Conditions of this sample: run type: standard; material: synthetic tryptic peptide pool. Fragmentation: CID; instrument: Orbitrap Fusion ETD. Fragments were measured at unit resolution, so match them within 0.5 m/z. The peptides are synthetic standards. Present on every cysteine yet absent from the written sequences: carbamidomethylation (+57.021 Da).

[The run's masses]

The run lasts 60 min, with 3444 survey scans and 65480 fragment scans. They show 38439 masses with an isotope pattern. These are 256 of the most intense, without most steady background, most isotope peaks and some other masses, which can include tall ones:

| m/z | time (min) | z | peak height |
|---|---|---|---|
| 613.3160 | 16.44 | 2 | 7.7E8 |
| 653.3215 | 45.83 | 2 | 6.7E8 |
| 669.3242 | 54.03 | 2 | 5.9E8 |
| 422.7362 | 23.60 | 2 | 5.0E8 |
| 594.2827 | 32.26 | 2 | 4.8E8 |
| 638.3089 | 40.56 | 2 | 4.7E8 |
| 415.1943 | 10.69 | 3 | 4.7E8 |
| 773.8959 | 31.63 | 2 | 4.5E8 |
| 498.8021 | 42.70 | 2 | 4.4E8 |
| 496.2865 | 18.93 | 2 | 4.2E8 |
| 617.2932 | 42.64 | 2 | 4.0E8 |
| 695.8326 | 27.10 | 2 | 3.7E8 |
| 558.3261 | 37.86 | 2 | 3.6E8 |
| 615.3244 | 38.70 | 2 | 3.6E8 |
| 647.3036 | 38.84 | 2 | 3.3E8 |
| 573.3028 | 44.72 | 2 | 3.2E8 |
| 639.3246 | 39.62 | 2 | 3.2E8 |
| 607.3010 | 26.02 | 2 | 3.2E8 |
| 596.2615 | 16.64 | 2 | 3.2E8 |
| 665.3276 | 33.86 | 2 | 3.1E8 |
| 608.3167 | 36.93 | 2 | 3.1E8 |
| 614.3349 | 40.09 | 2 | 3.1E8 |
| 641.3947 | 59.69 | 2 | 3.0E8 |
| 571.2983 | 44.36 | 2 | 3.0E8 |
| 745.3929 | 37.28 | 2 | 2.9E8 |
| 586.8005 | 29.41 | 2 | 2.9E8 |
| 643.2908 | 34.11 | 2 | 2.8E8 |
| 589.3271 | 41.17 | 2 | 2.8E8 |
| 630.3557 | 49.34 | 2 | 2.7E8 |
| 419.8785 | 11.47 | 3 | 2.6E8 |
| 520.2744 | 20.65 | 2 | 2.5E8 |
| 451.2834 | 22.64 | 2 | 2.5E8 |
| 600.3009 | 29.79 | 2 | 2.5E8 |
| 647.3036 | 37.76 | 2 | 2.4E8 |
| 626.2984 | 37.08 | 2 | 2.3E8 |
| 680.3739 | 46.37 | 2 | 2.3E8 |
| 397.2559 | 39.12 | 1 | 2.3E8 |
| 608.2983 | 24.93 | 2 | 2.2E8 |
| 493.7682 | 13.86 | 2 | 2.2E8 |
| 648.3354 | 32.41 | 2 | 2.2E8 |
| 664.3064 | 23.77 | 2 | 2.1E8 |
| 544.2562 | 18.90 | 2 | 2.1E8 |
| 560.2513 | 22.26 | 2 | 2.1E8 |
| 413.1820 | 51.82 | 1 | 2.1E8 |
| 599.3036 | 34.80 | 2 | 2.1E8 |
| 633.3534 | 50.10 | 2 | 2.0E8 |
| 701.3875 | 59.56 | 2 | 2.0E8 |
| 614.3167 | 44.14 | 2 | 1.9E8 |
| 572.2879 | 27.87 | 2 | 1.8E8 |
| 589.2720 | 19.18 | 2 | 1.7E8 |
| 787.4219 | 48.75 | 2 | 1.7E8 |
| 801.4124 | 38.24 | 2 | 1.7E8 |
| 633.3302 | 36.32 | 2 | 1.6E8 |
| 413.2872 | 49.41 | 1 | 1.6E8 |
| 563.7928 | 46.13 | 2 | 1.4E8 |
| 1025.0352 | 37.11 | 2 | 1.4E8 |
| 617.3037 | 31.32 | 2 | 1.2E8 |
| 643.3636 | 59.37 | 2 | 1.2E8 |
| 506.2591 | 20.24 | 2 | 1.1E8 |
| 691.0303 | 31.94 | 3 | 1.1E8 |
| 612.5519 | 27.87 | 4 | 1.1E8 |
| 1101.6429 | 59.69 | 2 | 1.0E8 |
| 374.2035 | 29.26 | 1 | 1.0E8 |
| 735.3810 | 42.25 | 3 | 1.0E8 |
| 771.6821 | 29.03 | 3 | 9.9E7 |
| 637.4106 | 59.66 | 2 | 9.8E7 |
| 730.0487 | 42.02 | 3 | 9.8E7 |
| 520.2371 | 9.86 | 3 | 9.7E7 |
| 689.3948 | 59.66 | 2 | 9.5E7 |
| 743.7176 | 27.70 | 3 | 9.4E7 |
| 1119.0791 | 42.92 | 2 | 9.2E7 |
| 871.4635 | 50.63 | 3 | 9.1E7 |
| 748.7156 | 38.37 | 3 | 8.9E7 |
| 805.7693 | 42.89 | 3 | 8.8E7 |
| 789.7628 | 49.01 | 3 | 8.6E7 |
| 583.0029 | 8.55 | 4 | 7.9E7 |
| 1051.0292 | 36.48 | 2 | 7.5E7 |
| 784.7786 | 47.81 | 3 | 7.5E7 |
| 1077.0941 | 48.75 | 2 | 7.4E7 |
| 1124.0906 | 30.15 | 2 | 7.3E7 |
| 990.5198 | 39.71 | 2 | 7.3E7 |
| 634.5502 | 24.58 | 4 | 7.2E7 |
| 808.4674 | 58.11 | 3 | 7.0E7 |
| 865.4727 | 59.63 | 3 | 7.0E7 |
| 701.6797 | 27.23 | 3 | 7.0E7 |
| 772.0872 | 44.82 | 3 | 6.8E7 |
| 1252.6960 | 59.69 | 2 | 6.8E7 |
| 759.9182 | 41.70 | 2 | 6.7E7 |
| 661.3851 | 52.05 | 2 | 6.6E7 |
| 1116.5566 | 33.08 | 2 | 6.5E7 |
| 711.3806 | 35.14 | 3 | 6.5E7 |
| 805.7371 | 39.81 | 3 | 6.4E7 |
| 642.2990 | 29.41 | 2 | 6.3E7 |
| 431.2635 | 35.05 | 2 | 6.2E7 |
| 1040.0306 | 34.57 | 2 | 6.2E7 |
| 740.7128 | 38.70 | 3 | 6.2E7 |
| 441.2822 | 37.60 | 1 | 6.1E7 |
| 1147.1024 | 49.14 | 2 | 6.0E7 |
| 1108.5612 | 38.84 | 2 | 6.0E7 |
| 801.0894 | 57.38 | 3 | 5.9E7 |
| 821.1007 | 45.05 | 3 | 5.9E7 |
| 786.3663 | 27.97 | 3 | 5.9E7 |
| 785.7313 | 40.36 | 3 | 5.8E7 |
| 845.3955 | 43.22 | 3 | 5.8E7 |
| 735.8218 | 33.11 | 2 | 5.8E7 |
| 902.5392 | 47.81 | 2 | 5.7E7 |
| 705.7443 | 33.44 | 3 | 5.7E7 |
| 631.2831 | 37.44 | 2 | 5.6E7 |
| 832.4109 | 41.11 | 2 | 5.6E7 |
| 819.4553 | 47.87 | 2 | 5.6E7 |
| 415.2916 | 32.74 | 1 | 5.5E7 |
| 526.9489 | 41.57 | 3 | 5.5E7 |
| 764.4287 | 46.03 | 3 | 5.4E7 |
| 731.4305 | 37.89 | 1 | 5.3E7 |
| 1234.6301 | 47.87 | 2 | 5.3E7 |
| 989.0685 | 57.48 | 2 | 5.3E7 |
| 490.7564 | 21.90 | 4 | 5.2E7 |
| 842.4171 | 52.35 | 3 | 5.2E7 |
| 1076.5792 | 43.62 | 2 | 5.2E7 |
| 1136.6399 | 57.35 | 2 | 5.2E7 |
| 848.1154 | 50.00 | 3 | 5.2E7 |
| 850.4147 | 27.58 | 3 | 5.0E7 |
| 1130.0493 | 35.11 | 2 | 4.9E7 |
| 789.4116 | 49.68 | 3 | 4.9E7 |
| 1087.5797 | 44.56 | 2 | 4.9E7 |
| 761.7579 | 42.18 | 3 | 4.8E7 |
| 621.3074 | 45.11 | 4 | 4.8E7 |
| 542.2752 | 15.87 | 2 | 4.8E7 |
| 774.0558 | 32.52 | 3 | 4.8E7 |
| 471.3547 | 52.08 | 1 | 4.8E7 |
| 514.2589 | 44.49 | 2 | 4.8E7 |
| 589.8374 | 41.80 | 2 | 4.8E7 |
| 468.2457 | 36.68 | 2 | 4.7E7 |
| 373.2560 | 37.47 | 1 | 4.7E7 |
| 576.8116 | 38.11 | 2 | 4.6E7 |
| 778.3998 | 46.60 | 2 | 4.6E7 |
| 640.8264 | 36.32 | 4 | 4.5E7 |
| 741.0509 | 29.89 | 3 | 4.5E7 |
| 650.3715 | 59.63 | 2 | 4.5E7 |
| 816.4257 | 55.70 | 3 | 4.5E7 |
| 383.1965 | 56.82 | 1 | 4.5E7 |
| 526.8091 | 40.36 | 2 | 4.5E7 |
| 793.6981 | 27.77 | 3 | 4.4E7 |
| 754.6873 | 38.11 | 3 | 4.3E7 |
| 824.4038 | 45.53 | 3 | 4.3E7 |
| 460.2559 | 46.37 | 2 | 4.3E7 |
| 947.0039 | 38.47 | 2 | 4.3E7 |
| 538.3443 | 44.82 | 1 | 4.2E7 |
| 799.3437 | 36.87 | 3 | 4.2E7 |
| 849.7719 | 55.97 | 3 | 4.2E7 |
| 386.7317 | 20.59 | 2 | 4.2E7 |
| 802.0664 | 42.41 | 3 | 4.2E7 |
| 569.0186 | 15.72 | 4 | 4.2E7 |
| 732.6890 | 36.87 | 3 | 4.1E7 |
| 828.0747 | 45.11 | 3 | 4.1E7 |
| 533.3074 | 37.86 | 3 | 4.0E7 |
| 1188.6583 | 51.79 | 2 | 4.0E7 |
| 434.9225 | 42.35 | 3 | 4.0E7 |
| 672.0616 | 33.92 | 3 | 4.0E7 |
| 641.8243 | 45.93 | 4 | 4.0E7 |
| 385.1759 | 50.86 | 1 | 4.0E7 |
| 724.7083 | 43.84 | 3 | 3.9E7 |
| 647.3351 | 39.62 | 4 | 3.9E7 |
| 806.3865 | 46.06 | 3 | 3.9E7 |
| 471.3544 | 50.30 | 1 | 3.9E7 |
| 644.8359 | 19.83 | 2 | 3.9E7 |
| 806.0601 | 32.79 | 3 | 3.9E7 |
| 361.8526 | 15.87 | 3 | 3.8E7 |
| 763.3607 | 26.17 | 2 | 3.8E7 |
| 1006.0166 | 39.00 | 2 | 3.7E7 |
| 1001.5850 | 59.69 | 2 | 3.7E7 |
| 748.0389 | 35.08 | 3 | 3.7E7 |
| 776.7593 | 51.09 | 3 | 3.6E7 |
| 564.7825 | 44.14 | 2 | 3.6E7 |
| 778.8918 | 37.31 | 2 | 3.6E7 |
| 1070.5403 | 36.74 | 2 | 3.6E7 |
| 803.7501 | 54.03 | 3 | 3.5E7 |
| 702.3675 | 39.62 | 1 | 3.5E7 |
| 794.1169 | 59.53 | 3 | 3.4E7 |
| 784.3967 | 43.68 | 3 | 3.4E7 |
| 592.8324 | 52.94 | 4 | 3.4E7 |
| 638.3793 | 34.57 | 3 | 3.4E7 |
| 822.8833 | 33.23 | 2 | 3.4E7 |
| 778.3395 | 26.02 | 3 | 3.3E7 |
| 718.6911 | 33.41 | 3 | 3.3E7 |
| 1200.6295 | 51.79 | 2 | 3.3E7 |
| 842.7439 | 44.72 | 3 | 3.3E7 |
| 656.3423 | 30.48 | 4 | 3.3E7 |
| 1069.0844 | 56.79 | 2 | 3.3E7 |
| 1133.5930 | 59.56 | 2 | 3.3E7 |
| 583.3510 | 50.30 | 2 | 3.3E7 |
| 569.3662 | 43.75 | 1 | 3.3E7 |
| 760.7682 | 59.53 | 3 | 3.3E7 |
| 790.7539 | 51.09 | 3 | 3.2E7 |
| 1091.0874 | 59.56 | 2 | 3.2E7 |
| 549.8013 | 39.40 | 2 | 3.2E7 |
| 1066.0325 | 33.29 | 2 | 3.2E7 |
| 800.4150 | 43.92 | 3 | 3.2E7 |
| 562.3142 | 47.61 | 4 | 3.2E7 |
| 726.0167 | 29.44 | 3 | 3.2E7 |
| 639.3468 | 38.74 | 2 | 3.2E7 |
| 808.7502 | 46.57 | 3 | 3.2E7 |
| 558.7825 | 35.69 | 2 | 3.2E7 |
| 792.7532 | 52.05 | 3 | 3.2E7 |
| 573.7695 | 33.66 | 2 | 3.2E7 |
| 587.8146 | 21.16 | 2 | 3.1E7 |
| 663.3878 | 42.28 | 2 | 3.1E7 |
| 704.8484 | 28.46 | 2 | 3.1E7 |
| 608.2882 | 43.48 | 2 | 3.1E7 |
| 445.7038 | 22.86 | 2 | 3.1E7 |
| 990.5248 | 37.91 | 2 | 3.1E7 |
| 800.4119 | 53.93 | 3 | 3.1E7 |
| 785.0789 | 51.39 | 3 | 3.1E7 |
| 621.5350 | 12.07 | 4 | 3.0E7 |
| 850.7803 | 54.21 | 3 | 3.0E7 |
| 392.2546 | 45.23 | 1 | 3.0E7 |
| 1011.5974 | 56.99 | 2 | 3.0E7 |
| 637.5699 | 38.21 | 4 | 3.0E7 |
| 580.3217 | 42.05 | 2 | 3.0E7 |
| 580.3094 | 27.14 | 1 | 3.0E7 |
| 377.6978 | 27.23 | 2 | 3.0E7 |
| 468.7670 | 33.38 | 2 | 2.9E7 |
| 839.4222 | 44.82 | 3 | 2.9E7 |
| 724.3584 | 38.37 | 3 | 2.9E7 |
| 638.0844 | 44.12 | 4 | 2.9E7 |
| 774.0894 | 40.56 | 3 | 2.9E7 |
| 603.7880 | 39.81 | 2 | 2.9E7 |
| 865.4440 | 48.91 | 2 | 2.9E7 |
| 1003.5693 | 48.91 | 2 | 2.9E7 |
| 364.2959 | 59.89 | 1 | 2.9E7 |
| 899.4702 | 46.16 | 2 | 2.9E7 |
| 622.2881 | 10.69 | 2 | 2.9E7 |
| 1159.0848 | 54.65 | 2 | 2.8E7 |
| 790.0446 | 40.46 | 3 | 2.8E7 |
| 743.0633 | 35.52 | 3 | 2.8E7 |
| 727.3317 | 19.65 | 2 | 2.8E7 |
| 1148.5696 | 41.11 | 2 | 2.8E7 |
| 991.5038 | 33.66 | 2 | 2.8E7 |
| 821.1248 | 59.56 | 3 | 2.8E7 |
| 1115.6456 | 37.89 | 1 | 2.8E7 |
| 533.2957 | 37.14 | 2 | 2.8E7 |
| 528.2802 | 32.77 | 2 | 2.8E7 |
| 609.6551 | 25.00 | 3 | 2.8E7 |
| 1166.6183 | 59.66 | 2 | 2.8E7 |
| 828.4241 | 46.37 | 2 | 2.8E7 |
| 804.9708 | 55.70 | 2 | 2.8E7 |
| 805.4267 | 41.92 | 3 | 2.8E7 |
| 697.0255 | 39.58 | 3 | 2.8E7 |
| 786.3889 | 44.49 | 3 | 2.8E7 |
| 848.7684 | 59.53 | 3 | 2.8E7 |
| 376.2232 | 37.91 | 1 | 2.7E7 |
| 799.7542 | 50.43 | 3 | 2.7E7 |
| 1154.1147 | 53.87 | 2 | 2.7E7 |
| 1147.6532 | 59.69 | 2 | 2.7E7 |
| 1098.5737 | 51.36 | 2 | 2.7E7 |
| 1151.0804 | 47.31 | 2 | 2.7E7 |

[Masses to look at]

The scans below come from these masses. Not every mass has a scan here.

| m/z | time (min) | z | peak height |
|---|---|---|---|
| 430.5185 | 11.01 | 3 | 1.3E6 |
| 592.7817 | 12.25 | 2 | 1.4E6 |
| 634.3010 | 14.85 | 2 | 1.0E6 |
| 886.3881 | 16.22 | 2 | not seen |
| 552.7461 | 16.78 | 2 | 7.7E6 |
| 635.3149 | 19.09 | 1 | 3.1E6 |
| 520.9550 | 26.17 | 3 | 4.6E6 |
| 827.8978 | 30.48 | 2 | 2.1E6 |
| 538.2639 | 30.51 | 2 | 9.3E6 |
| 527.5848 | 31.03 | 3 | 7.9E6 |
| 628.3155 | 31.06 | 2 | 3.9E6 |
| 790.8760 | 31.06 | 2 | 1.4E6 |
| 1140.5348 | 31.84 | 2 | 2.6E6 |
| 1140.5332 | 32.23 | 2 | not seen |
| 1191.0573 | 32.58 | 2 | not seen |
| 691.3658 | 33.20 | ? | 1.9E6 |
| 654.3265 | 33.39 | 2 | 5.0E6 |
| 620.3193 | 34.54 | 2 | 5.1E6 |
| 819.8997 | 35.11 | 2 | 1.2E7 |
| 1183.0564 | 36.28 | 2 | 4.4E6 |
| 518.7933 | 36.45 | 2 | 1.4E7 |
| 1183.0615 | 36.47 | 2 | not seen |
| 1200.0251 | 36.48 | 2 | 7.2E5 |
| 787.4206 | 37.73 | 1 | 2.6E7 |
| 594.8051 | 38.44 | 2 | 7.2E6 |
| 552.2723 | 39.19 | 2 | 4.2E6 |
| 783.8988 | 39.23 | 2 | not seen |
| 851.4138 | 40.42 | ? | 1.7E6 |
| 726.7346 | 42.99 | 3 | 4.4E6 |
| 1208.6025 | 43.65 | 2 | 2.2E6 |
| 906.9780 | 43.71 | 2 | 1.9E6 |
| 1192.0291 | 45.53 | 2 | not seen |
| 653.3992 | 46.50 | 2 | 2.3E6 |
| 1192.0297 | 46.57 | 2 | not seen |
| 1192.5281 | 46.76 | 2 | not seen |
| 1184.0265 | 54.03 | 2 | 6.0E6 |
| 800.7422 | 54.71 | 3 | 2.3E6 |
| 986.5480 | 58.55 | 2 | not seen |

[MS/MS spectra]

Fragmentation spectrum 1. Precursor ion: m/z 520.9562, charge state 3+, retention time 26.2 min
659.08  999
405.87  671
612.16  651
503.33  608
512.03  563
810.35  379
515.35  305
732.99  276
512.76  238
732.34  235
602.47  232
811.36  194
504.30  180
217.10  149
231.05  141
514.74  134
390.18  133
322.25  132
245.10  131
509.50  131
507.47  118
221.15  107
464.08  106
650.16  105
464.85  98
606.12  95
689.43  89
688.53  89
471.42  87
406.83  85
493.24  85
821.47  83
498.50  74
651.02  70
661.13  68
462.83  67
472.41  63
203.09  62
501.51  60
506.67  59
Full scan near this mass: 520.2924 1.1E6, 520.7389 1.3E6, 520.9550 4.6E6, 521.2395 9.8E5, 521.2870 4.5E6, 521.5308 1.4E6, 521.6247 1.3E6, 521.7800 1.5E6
Matches: {"PFINKASNSVLQSR": "near certain"}
Peak assignments: y3 +QSR 390.18; y4 +L 503.33; y6 +SV 689.43; y12 2+ 659.08; y13 2+ +F 732.34; b2 +PF 245.10; b9-H2O 2+ 471.42; a2 217.10; y5 or y11 2+ 602.47; precursor-H2O 3+ 515.35; y4 13C 504.30

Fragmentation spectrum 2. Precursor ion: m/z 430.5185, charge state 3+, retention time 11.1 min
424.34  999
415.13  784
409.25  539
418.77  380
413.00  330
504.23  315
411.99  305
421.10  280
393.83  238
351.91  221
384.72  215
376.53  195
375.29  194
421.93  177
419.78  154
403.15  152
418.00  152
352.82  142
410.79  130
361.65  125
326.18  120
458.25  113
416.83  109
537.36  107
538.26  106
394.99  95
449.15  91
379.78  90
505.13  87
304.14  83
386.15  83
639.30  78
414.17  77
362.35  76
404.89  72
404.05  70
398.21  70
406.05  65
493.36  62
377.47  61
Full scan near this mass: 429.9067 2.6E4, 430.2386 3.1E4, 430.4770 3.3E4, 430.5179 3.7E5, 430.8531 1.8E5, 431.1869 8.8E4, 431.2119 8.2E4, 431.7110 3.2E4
Matches: {"GIHDDTM(ox)EAER": "near certain"}
Peak assignments: y2 +ER 304.14; y3 +A 375.29; y4 +E 504.23; y5 2+ +M(ox) 326.18; b6 639.30; b7 2+ +M(ox) 393.83; b8 2+ +E 458.25; y4 13C 505.13

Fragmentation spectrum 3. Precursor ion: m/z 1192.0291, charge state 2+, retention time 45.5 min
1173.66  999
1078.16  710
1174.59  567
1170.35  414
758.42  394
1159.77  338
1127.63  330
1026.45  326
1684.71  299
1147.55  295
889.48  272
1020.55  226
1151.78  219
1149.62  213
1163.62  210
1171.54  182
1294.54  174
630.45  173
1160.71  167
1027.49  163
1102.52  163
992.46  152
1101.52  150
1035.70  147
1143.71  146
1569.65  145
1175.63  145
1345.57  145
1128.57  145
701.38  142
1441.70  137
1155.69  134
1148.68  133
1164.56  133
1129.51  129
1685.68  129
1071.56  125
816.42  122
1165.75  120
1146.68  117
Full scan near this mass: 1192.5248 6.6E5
Matches: {"EVGDGLQDQM(ox)NCMMGALQELK": "near certain"}
Peak assignments: y5 630.45; y6 +A 701.38; y7 +G 758.42; y8 +M 889.48; y9 +M 1020.55; y11 +NC 1294.54; y12 +M(ox) 1441.70; y13 +Q 1569.65; y14 +D 1684.71; y19 2+ 1078.16; y20 2+ +V 1127.63; y10-NH3 1163.62; b12-H2O 1345.57; y10-NH3 13C 1164.56; y14 13C 1685.68

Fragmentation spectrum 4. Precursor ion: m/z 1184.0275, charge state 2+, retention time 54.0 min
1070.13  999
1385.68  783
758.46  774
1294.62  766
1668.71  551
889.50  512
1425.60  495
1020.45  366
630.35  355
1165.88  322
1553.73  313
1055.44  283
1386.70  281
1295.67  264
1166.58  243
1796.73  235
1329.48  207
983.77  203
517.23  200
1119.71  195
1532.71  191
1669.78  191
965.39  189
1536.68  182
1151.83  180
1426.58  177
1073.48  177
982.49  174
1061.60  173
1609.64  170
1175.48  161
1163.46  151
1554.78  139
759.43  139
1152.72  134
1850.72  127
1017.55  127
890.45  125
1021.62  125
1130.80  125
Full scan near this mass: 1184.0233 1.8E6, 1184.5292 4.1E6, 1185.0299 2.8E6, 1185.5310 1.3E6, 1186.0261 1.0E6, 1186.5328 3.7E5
Relative to scan 3, this peptide measures about 16.00 Da lighter. The peaks in common include scan 3's y5, y7, y8, y9 and y11. Moved by the same mass, divided by the ion's charge: scan 3's y12 to 1425.60, y13 to 1553.73, y14 to 1668.71, y19 2+ to 1070.13, y20 2+ to 1119.71.
Matches: {"EVGDGLQDQMNCMMGALQELK": "near certain"}
Peak assignments: y4 517.23; y5 +L 630.35; y7 +GA 758.46; y8 +M 889.50; y9 +M 1020.45; y11 +NC 1294.62; y12 +M 1425.60; y13 +Q 1553.73; y14 +D 1668.71; y15 +Q 1796.73; y19 2+ 1070.13; y20 2+ +V 1119.71; b10 1073.48; b14 1609.64; b17 +GAL 1850.72; y10-NH3 1163.46; y13-NH3 1536.68; b10-H2O 1055.44; b12-H2O 1329.48; y7 13C 759.43; y8 13C 890.45; y9 13C 1021.62; y11 13C 1295.67; y12 13C 1426.58; y13 13C 1554.78; y14 13C 1669.78

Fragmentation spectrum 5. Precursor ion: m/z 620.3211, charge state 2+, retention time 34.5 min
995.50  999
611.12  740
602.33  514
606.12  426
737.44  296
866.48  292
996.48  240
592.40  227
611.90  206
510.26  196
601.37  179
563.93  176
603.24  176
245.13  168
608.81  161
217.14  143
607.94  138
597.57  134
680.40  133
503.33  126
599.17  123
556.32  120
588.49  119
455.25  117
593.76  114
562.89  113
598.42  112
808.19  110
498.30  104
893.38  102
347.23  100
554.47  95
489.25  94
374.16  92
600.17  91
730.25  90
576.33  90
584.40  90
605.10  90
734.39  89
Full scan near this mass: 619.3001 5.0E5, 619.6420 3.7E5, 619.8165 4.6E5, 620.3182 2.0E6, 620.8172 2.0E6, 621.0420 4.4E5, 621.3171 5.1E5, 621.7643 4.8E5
Matches: {"LMEEGGIYSLK": "near certain"}
Peak assignments: y3 +SLK 347.23; y4 +Y 510.26; y6 +GI 680.40; y7 +G 737.44; y8 +E 866.48; y9 +E 995.50; y9 2+ 498.30; y10 2+ +M 563.93; b2 +LM 245.13; b3 +E 374.16; b4 +E 503.33; b7 +GGI 730.25; b8 +Y 893.38; b6-H2O 599.17; a2 217.14; precursor-H2O 2+ 611.12; y9 13C 996.48

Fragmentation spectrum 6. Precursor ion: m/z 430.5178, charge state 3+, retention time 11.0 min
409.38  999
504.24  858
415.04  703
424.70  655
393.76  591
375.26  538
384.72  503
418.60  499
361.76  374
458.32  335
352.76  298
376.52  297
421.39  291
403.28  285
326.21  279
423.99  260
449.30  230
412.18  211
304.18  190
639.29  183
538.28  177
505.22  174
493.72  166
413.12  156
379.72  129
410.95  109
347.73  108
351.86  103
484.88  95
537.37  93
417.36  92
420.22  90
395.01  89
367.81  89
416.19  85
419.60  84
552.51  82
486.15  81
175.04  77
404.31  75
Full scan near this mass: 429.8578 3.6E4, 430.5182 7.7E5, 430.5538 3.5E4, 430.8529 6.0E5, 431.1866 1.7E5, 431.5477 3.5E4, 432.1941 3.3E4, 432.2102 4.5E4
Same precursor as scan 2 and at about the same time. The peaks in common include that scan's b6, b7 2+, b8 2+, y2, y3, y4 and y5 2+.
Matches: {"GIHDDTM(ox)EAER": "near certain"}
Peak assignments: y1 +R 175.04; y2 +E 304.18; y3 +A 375.26; y4 +E 504.24; y5 2+ +M(ox) 326.21; b5 538.28; b6 +T 639.29; b7 2+ +M(ox) 393.76; b8 2+ +E 458.32; b9 2+ +A 493.72; b7-H2O 2+ 384.72; b8-H2O 2+ 449.30; b9-H2O 2+ 484.88; precursor-H2O 3+ 424.70; y4 13C 505.22

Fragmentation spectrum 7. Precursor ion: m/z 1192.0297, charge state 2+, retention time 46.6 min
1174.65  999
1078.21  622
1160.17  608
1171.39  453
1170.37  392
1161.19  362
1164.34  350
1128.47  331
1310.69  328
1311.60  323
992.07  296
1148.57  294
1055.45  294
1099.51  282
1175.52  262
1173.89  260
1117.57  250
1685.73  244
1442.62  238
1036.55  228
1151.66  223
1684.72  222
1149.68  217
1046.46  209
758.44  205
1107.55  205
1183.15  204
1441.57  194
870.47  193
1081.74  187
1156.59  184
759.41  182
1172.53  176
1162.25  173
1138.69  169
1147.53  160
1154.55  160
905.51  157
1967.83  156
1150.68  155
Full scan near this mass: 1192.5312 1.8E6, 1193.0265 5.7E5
The same precursor as scan 3. A modification may sit on another residue here, which would move the fragments between the two sites. Recurring here: scan 3's y7, y12, y14 and y19 2+.
Matches: {"EVGDGLQDQMNCMM(ox)GALQELK": "likely", "EVGDGLQDQMNCM(ox)MGALQELK": "long shot"}
The peaks do not settle the modification site.
Peak assignments, taking the likeliest candidate: y7 758.44; y8 +M(ox) 905.51; y9 +M 1036.55; y11 +NC 1310.69; y12 +M 1441.57; y14 +DQ 1684.72; y17 2+ +GLQ 992.07; y19 2+ +GD 1078.21; b10-H2O 1055.45; precursor-H2O 2+ 1183.15; y11 13C 1311.60; y14 13C 1685.73

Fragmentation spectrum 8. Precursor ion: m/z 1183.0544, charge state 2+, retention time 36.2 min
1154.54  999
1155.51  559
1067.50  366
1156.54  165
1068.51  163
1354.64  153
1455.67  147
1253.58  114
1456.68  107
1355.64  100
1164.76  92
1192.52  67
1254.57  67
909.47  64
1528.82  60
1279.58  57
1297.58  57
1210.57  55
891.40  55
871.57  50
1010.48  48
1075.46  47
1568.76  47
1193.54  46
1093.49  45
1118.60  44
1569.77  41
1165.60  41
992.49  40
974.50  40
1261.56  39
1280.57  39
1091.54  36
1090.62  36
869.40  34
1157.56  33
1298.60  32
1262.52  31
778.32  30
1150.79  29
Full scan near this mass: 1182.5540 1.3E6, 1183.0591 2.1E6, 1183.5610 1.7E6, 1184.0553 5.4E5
Matches: unknown

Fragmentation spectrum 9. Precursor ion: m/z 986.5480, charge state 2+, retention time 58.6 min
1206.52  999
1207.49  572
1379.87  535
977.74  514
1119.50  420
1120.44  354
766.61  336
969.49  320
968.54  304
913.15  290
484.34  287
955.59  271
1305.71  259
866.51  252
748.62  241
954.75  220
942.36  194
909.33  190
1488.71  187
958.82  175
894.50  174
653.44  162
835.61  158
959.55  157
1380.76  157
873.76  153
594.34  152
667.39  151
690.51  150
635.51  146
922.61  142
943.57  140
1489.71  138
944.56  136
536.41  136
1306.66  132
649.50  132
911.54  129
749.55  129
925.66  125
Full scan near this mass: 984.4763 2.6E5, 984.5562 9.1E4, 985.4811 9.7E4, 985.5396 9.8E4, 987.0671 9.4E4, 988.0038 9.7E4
Matches: {"LLTILLVSPILM(ox)HSNYE": "very likely"}
Peak assignments: y7 909.33; y9 +PI 1119.50; y10 +S 1206.52; y11 2+ +V 653.44; y15 2+ 873.76; b6 667.39; b16 2+ 913.15; b5-H2O 536.41; b6-H2O 649.50; b7-H2O 748.62; b8-H2O 835.61; a9 922.61; b7 or y13 2+ 766.61; precursor-H2O 2+ 977.74; b7-H2O 13C 749.55; y9 13C 1120.44; y10 13C 1207.49

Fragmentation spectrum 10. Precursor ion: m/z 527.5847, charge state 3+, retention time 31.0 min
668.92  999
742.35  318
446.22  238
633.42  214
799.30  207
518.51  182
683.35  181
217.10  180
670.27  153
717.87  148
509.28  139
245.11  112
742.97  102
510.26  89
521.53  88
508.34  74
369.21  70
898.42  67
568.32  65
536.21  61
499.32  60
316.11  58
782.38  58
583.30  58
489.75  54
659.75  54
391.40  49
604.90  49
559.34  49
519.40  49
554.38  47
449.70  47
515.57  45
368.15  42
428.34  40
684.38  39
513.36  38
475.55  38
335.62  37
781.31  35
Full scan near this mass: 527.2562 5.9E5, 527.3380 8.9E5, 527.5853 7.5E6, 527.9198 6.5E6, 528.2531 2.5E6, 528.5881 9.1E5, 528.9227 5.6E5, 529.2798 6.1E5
Matches: {"PFAGYFVESHPSDK": "near certain"}
Peak assignments: y4 446.22; y5 +H 583.30; y6 +S 670.27; y6 2+ 335.62; y7 +E 799.30; y8 +V 898.42; y8 2+ 449.70; y10 2+ +YF 604.90; y11 2+ +G 633.42; y12 2+ +A 668.92; y13 2+ +F 742.35; b2 +PF 245.11; b3 +A 316.11; b5 +GY 536.21; b6 +F 683.35; b7 +V 782.38; b10 2+ +ESH 568.32; b13 2+ +PSD 717.87; y7-H2O 781.31; b10-H2O 2+ 559.34; a2 217.10; precursor-H2O 3+ 521.53; b6 13C 684.38

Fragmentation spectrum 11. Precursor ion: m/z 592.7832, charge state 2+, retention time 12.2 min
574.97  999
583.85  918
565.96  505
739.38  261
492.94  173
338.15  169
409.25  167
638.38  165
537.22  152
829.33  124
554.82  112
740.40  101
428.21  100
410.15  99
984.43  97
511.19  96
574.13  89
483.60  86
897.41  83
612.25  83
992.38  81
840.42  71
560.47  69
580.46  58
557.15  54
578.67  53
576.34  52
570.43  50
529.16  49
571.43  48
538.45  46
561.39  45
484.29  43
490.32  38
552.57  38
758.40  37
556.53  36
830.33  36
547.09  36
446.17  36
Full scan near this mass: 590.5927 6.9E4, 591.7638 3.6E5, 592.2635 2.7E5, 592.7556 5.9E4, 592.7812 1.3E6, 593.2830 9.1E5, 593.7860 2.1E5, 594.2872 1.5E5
Matches: {"EASGTTTQAYR": "near certain"}
Peak assignments: y2 +YR 338.15; y3 +A 409.25; y4 +Q 537.22; y5 +T 638.38; y6 +T 739.38; y7 +T 840.42; y8 +G 897.41; y9 +S 984.43; y9 2+ 492.94; b5 446.17; b6 +T 547.09; b5-H2O 428.21; b6-H2O 529.16; b8-H2O 758.40; b9-H2O 829.33; b10-H2O 992.38; precursor-H2O 2+ 583.85; y6 13C 740.40

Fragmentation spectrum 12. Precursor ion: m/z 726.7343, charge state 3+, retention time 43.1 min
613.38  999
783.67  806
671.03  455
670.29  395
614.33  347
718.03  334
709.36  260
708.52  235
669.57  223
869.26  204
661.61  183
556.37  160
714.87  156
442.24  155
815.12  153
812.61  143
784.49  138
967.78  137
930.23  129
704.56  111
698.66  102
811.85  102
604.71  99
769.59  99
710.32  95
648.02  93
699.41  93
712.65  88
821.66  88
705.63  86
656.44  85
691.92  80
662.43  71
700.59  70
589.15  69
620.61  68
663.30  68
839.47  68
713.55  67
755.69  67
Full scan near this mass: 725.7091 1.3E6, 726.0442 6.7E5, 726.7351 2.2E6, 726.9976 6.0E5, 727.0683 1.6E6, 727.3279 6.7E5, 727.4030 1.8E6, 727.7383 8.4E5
Matches: {"IMAAYPAGHSVQLILGNPGLR": "very likely"}
Peak assignments: y4 442.24; y5 +N 556.37; y6 +G 613.38; y8 +IL 839.47; y16 2+ 815.12; y19 2+ +AAY 967.78; b13 2+ 670.29; b15 2+ +IL 783.67; b16 2+ +G 811.85; b17 2+ +N 869.26; y7-NH3 709.36; y6 13C 614.33; y7-NH3 13C 710.32

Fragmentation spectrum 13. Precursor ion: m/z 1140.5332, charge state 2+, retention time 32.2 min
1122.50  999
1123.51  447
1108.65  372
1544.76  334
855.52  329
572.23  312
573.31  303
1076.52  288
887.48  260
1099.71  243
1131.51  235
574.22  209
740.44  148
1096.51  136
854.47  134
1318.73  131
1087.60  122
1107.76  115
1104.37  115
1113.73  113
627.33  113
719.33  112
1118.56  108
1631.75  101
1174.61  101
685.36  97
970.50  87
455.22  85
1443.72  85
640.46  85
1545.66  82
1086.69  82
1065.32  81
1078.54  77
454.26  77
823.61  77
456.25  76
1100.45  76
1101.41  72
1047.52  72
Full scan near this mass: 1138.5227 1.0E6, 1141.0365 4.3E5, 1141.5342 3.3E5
Matches: {"QEYNNSPEGSSTVM(ox)LQLNPR": "very likely"}
Peak assignments: y5 627.33; y6 +L 740.44; y7 +M(ox) 887.48; y9 +TV 1087.60; y10 +S 1174.61; y12 +GS 1318.73; y14 +PE 1544.76; y15 +S 1631.75; y19 2+ 1076.52; b6-NH3 719.33; a10 1078.54; precursor-H2O 2+ 1131.51; y14 13C 1545.66

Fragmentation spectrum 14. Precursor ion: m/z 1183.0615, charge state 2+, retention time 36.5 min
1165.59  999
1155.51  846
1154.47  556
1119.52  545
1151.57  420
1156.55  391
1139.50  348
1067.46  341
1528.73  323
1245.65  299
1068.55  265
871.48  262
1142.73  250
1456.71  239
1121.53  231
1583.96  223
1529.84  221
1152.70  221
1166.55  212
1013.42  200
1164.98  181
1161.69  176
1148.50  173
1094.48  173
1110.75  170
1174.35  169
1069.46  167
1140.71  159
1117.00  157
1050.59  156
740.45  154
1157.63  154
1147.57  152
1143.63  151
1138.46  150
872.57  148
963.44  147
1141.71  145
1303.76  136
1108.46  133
Matches: {"TQEYNNSPEGSSTVMLQLNPR": "very likely"}
Peak assignments: y6 740.45; y7 +M 871.48; y11 1245.65; y14 +PEG 1528.73; precursor-H2O 2+ 1174.35; y7 13C 872.57; y14 13C 1529.84

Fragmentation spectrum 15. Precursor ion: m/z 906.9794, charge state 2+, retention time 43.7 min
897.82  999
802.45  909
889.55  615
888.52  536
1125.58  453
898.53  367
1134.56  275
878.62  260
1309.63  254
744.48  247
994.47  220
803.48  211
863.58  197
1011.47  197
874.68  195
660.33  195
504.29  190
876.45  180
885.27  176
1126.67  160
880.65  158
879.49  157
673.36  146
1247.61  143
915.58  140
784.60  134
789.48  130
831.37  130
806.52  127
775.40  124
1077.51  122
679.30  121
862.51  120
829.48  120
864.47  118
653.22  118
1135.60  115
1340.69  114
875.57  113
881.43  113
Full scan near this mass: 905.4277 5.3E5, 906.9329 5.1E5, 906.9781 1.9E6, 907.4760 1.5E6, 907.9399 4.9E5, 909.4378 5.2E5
Matches: {"QSAGETNPLIGSLIQER": "very likely"}
Peak assignments: y7 802.45; y8 +I 915.58; y10 +PL 1125.58; y12 +TN 1340.69; b10 1011.47; b10-NH3 994.47; a7 660.33; precursor-H2O 2+ 897.82; y7 13C 803.48; y10 13C 1126.67

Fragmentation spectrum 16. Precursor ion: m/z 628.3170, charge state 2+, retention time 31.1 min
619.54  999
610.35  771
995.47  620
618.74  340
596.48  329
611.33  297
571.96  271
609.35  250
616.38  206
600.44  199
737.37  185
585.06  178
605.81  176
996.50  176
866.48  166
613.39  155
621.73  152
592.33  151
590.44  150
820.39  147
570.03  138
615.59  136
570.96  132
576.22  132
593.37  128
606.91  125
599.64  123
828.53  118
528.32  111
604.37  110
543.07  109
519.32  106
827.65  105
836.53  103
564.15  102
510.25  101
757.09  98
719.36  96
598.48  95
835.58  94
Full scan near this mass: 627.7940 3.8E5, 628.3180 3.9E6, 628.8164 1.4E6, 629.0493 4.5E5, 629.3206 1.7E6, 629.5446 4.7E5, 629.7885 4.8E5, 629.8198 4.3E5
Against scan 5, this peptide measures about 15.99 Da heavier. The peaks in common include scan 5's y4, y7, y8 and y9. Shifted by that mass, divided by the ion's charge: scan 5's b4 to 519.32, y10 2+ to 571.96.
Matches: {"LM(ox)EEGGIYSLK": "near certain"}
Peak assignments: y4 510.25; y7 +GGI 737.37; y8 +E 866.48; y9 +E 995.47; y10 2+ +M(ox) 571.96; b4 519.32; b5 +G 576.22; y7-H2O 719.36; precursor-H2O 2+ 619.54

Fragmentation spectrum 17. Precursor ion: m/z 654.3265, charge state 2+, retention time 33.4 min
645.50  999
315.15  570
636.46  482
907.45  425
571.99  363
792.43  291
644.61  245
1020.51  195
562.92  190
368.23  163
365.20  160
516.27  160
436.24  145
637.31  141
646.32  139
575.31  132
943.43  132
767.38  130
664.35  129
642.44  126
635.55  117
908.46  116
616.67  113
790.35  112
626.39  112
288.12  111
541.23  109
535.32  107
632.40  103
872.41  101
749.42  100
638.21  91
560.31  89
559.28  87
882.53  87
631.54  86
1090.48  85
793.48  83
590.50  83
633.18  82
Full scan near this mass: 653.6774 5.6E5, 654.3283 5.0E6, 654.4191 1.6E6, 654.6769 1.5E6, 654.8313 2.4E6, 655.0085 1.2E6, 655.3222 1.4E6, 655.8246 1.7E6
Matches: {"SAELDGAEVAFAK": "near certain"}
Peak assignments: y3 +FAK 365.20; y4 +A 436.24; y5 +V 535.32; y6 +E 664.35; y7 2+ +A 368.23; y8 +G 792.43; y9 +D 907.45; y10 +L 1020.51; y11 2+ +E 575.31; b3 +SAE 288.12; b5 +LD 516.27; b9 872.41; b10 +A 943.43; b11 +F 1090.48; precursor-H2O 2+ 645.50; y8 13C 793.48; y9 13C 908.46

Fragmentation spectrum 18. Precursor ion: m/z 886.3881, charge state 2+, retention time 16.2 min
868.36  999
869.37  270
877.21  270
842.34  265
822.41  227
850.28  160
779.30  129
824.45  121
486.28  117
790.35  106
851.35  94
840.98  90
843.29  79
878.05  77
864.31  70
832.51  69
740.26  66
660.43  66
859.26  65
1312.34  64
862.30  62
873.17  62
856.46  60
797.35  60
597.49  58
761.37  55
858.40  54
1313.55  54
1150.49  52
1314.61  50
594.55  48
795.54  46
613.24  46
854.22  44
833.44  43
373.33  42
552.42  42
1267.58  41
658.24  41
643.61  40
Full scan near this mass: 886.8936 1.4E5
Matches: {"NTSDSGNSFTTSSPQNK": "very likely"}
Peak assignments: y4 486.28; y6 +SS 660.43; y7 +T 761.37; y8 +T 862.30; y12 1267.58; y15 2+ +SDS 779.30; b7-H2O 658.24; precursor-H2O 2+ 877.21

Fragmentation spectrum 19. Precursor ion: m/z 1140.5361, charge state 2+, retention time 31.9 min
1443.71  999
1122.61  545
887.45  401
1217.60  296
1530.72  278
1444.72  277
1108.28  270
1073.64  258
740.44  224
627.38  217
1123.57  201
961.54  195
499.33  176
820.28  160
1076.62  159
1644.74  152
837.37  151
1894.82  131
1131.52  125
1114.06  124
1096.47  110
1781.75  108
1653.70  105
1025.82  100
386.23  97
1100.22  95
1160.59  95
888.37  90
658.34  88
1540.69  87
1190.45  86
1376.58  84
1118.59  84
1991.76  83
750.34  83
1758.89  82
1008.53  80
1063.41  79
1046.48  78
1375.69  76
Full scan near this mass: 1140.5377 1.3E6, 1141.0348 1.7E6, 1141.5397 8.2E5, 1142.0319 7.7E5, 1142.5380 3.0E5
The same precursor as scan 13 and at about the same time. Recurring here: that scan's y5, y6, y7 and y19 2+.
Matches: {"QEYNNSPEGSSTVM(ox)LQLNPR": "very likely"}
Peak assignments: y3 +NPR 386.23; y4 +L 499.33; y5 +Q 627.38; y6 +L 740.44; y7 +M(ox) 887.45; y19 2+ 1076.62; b14 1540.69; b15 +L 1653.70; b16 +Q 1781.75; b17 +L 1894.82; b13-H2O 1375.69; b13-NH3 1376.58; precursor-H2O 2+ 1131.52; y7 13C 888.37

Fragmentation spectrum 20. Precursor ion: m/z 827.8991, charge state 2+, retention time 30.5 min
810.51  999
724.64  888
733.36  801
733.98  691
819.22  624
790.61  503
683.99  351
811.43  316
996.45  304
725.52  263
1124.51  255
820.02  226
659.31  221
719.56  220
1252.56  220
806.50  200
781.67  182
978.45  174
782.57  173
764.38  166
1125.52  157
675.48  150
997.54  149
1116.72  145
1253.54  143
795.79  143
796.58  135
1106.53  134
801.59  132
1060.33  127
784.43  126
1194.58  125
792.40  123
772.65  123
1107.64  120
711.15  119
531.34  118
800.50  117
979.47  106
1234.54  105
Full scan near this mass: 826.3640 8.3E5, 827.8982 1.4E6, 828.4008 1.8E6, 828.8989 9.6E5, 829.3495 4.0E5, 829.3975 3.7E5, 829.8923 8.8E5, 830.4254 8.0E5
Matches: {"EM(ox)AIGDHILQQNVNG": "near certain"}
Peak assignments: y5 531.34; y6 +Q 659.31; y11 1194.58; b9 996.45; b10 +Q 1124.51; b11 +Q 1252.56; b12 2+ +N 683.99; b13 2+ +V 733.36; b14 2+ +N 790.61; b9-H2O 978.45; b10-H2O 1106.53; b11-H2O 1234.54; precursor-H2O 2+ 819.22; b9-H2O 13C 979.47; b9 13C 997.54; b10 13C 1125.52; b11 13C 1253.54

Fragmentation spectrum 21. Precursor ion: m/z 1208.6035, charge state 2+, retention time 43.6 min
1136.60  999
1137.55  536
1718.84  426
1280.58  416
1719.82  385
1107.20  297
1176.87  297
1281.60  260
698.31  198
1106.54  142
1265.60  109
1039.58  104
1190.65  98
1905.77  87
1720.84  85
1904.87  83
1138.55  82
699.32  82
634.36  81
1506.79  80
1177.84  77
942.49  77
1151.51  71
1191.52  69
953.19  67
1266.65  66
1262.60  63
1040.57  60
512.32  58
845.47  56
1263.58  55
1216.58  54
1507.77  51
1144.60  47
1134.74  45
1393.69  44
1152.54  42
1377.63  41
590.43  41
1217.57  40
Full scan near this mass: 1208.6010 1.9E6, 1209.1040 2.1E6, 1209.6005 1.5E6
Matches: {"M(ox)GPPLWPDLQEPPPPGTSSQIR": "near certain"}
Peak assignments: y5 590.43; y8 +PGT 845.47; y9 +P 942.49; y10 +P 1039.58; y11 +P 1136.60; y12 +E 1265.60; y13 +Q 1393.69; y14 +L 1506.79; y16 +PD 1718.84; y17 +W 1904.87; y17 2+ 953.19; y20 2+ +PPL 1106.54; b5 512.32; b6 +W 698.31; b10 1151.51; b11 +E 1280.58; b12 +P 1377.63; b11-H2O 1262.60; b6 13C 699.32; y10 13C 1040.57; y11 13C 1137.55; b10 13C 1152.54; y12 13C 1266.65; b11 13C 1281.60; y14 13C 1507.77; y16 13C 1719.82; y17 13C 1905.77

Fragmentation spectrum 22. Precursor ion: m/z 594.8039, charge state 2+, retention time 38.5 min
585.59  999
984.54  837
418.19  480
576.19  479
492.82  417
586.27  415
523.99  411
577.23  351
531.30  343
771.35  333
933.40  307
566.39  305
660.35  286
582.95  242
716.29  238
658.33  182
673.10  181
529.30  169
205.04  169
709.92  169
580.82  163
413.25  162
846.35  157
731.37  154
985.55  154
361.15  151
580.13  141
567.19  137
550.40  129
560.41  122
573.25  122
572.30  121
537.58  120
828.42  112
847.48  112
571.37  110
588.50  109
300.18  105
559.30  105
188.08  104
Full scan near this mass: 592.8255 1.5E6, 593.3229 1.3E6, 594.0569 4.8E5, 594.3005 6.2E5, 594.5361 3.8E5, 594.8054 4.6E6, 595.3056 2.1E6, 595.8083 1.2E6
Matches: {"AALSDAELGRW": "near certain"}
Peak assignments: y1 +W 205.04; y2 +R 361.15; y3 +G 418.19; y4 +L 531.30; y5 +E 660.35; y6 +A 731.37; y7 +D 846.35; y8 +S 933.40; y9 2+ +L 523.99; y10 2+ +A 559.30; b6 529.30; b7 +E 658.33; b8 +L 771.35; b9 +G 828.42; b10 +R 984.54; b10 2+ 492.82; y1-NH3 188.08; y10-H2O 2+ 550.40; precursor-H2O 2+ 585.59; b10 13C 985.55

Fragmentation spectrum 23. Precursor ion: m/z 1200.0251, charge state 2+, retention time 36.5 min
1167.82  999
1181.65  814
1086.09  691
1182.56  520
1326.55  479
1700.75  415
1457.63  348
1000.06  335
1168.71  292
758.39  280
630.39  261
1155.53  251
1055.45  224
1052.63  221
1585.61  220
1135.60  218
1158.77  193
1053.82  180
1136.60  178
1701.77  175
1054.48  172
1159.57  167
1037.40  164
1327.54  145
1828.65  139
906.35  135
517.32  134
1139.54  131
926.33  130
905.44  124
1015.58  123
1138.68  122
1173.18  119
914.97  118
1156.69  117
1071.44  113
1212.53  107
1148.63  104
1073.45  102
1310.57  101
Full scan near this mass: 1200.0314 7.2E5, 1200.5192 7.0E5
Compared with scan 3, the neutral mass is about 15.99 Da heavier. Recurring here: that scan's y5 and y7. Moved by the same mass, divided by the ion's charge: that scan's y8 to 905.44, y12 to 1457.63, y13 to 1585.61, y14 to 1700.75, y19 2+ to 1086.09.
Matches: {"EVGDGLQDQMNCM(ox)M(ox)GALQELK": "near certain"}
Peak assignments: y4 517.32; y5 +L 630.39; y7 +GA 758.39; y8 +M(ox) 905.44; y9 +M(ox) 1052.63; y10 +C 1212.53; y11 +N 1326.55; y12 +M 1457.63; y13 +Q 1585.61; y14 +D 1700.75; y15 +Q 1828.65; y15 2+ 914.97; y17 2+ +GL 1000.06; y19 2+ +GD 1086.09; y20 2+ +V 1135.60; b10 1073.45; b10-H2O 1055.45; y9 13C 1053.82; y11 13C 1327.54; y14 13C 1701.77

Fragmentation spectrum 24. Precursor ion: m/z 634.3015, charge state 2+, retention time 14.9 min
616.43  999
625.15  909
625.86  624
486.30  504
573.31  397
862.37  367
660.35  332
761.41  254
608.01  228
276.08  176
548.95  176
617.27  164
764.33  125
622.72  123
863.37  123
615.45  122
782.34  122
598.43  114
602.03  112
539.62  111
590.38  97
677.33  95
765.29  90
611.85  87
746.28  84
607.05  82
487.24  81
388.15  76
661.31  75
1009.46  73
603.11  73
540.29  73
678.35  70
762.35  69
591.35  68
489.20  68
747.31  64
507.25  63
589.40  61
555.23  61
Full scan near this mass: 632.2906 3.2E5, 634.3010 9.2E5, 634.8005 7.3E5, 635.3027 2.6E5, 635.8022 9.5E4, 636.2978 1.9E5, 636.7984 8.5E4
Against scan 18, the neutral mass is about 504.17 Da lighter. Shared peaks include scan 18's y4, y6, y7 and y8.
Matches: {"GNSFTTSSPQNK": "near certain"}
Peak assignments: y4 486.30; y5 +S 573.31; y6 +S 660.35; y7 +T 761.41; y8 +T 862.37; y9 +F 1009.46; y10 2+ +S 548.95; b5 507.25; b8 +TSS 782.34; y5-H2O 555.23; b4-H2O 388.15; b5-H2O 489.20; b7-H2O 677.33; b8-H2O 764.33; precursor-H2O 2+ 625.15; y4 13C 487.24; y6 13C 661.31; y7 13C 762.35; y8 13C 863.37

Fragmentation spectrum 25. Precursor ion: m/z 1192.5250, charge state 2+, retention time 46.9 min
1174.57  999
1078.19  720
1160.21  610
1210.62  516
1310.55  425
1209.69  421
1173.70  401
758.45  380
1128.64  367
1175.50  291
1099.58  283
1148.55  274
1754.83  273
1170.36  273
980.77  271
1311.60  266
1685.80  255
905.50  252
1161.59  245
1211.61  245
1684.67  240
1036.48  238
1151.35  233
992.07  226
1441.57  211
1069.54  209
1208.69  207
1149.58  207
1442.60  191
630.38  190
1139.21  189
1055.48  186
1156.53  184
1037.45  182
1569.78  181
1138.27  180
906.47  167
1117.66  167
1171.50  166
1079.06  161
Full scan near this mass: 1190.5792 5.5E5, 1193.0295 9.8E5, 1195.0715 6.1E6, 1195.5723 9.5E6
Matches: {"EVGDGLQDQMNCMM(ox)GALQELK via the M+1 peak": "very likely", "EVGDGLQDQMNCM(ox)MGALQELK via the M+1 peak": "long shot"}
The peaks do not settle the modification site.
Peak assignments, taking the likeliest candidate: y5 630.38; y7 +GA 758.45; y8 +M(ox) 905.50; y9 +M 1036.48; y11 +NC 1310.55; y12 +M 1441.57; y13 +Q 1569.78; y14 +D 1684.67; y17 2+ +GLQ 992.07; y19 2+ +GD 1078.19; b10-H2O 1055.48; b11-NH3 1170.36; y8 13C 906.47; y9 13C 1037.45; b11-NH3 13C 1171.50; y11 13C 1311.60; y12 13C 1442.60; y14 13C 1685.80

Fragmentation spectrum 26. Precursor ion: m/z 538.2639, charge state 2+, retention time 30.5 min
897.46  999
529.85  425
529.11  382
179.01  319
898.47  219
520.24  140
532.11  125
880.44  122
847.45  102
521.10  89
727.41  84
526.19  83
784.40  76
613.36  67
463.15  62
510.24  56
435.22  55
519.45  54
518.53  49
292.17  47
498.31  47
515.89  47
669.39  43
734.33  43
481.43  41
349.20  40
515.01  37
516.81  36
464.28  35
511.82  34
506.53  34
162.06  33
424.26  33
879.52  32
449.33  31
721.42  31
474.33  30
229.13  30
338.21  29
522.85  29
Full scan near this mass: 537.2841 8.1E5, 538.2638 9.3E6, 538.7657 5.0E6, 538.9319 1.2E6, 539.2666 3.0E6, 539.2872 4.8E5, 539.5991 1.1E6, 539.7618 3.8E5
Matches: {"LDLRDNGLC": "near certain"}
Peak assignments: y1 +C 179.01; y2 +L 292.17; y3 +G 349.20; y4 +N 463.15; y6 +RD 734.33; y7 +L 847.45; y7 2+ 424.26; b2 +LD 229.13; b4 +LR 498.31; b5 +D 613.36; b6 +N 727.41; b7 +G 784.40; b8 +L 897.46; y1-NH3 162.06; b8-H2O 879.52; b8-NH3 880.44; precursor-H2O 2+ 529.11; b8 13C 898.47

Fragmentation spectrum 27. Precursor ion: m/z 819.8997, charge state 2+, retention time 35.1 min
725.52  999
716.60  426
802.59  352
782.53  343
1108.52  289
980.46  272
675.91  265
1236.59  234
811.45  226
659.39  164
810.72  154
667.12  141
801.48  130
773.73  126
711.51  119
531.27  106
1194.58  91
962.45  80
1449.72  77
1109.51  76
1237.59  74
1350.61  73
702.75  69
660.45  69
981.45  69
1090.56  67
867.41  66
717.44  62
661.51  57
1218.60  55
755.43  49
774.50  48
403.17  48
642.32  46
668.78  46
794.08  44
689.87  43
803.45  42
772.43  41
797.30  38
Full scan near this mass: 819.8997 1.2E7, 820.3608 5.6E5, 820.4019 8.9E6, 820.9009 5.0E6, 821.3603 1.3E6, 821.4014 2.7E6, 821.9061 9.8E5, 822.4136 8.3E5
Compared with scan 20, the neutral mass is about 16.00 Da lighter. The peaks in common include that scan's y5, y6 and y11. Shifted by that mass, divided by the ion's charge: scan 20's b9 to 980.46, b10 to 1108.52, b11 to 1236.59, b12 2+ to 675.91, b13 2+ to 725.52.
Matches: {"EMAIGDHILQQNVNG": "near certain"}
Peak assignments: y4 403.17; y5 +Q 531.27; y6 +Q 659.39; y7 +L 772.43; y11 1194.58; y13 2+ +AI 689.87; b8 867.41; b9 +L 980.46; b10 +Q 1108.52; b11 +Q 1236.59; b12 +N 1350.61; b12 2+ 675.91; b13 +V 1449.72; b13 2+ 725.52; b14 2+ +N 782.53; y6-NH3 642.32; b9-H2O 962.45; b10-H2O 1090.56; b11-H2O 1218.60; precursor-H2O 2+ 810.72; y6 13C 660.45; b9 13C 981.45; b10 13C 1109.51; b11 13C 1237.59

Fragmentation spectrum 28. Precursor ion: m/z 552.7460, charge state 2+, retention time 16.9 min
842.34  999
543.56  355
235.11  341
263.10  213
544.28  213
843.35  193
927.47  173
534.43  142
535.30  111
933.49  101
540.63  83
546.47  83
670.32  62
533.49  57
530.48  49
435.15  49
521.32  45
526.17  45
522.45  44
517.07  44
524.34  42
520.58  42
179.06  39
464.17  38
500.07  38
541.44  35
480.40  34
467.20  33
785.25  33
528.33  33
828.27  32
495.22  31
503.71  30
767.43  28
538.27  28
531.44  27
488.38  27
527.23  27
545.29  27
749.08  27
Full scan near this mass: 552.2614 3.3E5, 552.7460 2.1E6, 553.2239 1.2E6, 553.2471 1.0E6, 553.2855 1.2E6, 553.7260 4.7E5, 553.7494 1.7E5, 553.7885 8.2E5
Matches: unknown

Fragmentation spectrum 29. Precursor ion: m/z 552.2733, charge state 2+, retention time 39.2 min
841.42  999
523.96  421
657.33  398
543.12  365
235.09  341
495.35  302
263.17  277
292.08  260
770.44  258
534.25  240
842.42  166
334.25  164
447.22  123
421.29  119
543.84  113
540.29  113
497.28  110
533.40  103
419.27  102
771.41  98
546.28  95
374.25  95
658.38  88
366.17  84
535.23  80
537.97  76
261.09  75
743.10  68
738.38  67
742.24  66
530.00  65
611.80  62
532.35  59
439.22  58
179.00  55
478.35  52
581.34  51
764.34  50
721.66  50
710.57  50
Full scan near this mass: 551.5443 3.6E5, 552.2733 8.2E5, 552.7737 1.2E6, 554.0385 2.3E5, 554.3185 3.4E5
Matches: {"YVAICMPLH": "near certain"}
Peak assignments: y3 +PLH 366.17; y4 +M 497.28; y5 +C 657.33; y6 +I 770.44; y7 +A 841.42; y7 2+ 421.29; b2 +YV 263.17; b3 +A 334.25; b4 +I 447.22; b6 +CM 738.38; a2 235.09; a4 419.27; precursor-H2O 2+ 543.12; y5 13C 658.38; y6 13C 771.41; y7 13C 842.42

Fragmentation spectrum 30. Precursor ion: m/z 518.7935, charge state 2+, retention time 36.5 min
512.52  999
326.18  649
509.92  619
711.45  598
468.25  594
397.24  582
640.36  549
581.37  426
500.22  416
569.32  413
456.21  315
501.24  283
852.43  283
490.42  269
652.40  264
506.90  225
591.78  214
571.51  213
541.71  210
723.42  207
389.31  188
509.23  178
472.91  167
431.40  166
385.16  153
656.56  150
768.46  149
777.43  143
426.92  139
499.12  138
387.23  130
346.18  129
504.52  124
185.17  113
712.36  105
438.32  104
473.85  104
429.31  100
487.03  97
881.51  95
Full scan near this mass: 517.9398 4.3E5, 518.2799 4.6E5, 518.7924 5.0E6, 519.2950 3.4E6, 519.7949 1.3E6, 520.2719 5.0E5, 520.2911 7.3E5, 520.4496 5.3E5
Matches: {"ALEAALAAGLH": "near certain"}
Peak assignments: y3 +GLH 326.18; y4 +A 397.24; y5 +A 468.25; y6 +L 581.37; y7 +A 652.40; y8 +A 723.42; y9 +E 852.43; y9 2+ 426.92; b2 +AL 185.17; b4 +EA 385.16; b5 +A 456.21; b6 +L 569.32; b7 +A 640.36; b8 +A 711.45; b9 +G 768.46; b10 +L 881.51; b5-H2O 438.32; precursor-H2O 2+ 509.92; b8 13C 712.36

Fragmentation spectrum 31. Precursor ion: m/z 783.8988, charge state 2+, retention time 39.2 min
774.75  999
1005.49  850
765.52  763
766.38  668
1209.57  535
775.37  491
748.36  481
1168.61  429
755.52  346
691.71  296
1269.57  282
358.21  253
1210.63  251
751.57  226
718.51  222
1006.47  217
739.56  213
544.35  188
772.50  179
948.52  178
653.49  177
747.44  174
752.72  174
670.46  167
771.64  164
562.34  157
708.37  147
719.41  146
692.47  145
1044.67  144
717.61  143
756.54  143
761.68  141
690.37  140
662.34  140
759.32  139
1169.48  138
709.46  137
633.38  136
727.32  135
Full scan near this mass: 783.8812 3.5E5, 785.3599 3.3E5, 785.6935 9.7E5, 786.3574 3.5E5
Matches: {"LALTYGSLDEEDLK": "near certain"}
Peak assignments: y5 633.38; y6 +D 748.36; y8 +SL 948.52; y9 +G 1005.49; y10 +Y 1168.61; y11 +T 1269.57; y13 2+ +AL 727.32; b5 562.34; y3-NH3 358.21; y13-H2O 2+ 718.51; b5-H2O 544.35; precursor-H2O 2+ 774.75; y9 13C 1006.47; y10 13C 1169.48

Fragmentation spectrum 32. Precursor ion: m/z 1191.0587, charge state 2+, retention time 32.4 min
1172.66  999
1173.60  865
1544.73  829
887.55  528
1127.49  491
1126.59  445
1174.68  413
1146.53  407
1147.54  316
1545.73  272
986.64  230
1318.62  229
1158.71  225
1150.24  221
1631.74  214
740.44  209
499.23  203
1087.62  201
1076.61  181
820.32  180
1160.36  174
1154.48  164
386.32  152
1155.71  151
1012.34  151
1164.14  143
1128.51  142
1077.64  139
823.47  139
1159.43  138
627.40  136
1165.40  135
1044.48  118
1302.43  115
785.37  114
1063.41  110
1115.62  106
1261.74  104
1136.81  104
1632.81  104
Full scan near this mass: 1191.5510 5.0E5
Against scan 14, this peptide measures about 15.99 Da heavier. Shared peaks include that scan's y6. Shifted by that mass: scan 14's y7 to 887.55, y11 to 1261.74, y14 to 1544.73.
Matches: {"TQEYNNSPEGSSTVM(ox)LQLNPR": "near certain"}
Peak assignments: y3 +NPR 386.32; y4 +L 499.23; y5 +Q 627.40; y6 +L 740.44; y7 +M(ox) 887.55; y8 +V 986.64; y9 +T 1087.62; y10 +S 1174.68; y11 +S 1261.74; y12 +G 1318.62; y14 +PE 1544.73; y15 +S 1631.74; y18 2+ +YNN 1012.34; y19 2+ +E 1076.61; b9 1063.41; b7-NH3 820.32; y14 13C 1545.73; y15 13C 1632.81

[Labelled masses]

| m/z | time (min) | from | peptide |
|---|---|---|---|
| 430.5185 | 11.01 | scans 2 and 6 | GIHDDTM(ox)EAER |
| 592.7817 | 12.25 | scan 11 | EASGTTTQAYR |
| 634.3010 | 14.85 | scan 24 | GNSFTTSSPQNK |
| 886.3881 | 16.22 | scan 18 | NTSDSGNSFTTSSPQNK |
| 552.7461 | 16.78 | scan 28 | unknown |
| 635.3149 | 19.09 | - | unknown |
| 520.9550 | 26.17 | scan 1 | PFINKASNSVLQSR |
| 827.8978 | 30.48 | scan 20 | EM(ox)AIGDHILQQNVNG |
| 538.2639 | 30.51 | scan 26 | LDLRDNGLC |
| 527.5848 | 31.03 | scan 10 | PFAGYFVESHPSDK |
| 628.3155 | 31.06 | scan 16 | LM(ox)EEGGIYSLK |
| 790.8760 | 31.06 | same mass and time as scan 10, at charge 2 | PFAGYFVESHPSDK |
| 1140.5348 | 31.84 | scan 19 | QEYNNSPEGSSTVM(ox)LQLNPR |
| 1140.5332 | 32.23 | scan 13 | QEYNNSPEGSSTVM(ox)LQLNPR |
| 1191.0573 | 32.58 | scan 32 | TQEYNNSPEGSSTVM(ox)LQLNPR |
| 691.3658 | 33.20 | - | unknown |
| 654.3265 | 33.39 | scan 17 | SAELDGAEVAFAK |
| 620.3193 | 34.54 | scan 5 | LMEEGGIYSLK |
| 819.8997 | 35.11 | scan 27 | EMAIGDHILQQNVNG |
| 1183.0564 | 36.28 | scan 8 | unknown |
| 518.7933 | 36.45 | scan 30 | ALEAALAAGLH |
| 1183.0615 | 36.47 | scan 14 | TQEYNNSPEGSSTVMLQLNPR |
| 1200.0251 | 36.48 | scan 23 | EVGDGLQDQMNCM(ox)M(ox)GALQELK |
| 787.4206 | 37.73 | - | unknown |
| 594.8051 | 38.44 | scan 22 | AALSDAELGRW |
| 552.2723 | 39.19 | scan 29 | YVAICMPLH |
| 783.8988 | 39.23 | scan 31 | LALTYGSLDEEDLK |
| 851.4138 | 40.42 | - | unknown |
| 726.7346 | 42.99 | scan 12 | IMAAYPAGHSVQLILGNPGLR |
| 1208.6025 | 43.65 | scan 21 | M(ox)GPPLWPDLQEPPPPGTSSQIR |
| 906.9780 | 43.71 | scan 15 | QSAGETNPLIGSLIQER |
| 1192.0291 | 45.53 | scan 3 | EVGDGLQDQM(ox)NCMMGALQELK |
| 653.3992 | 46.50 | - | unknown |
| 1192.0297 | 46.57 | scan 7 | EVGDGLQDQMNCMM(ox)GALQELK (site uncertain) |
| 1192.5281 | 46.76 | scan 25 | EVGDGLQDQMNCMM(ox)GALQELK via the M+1 peak (site uncertain) |
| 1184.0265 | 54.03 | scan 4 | EVGDGLQDQMNCMMGALQELK |
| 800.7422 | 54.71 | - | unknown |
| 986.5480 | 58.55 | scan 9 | LLTILLVSPILM(ox)HSNYE |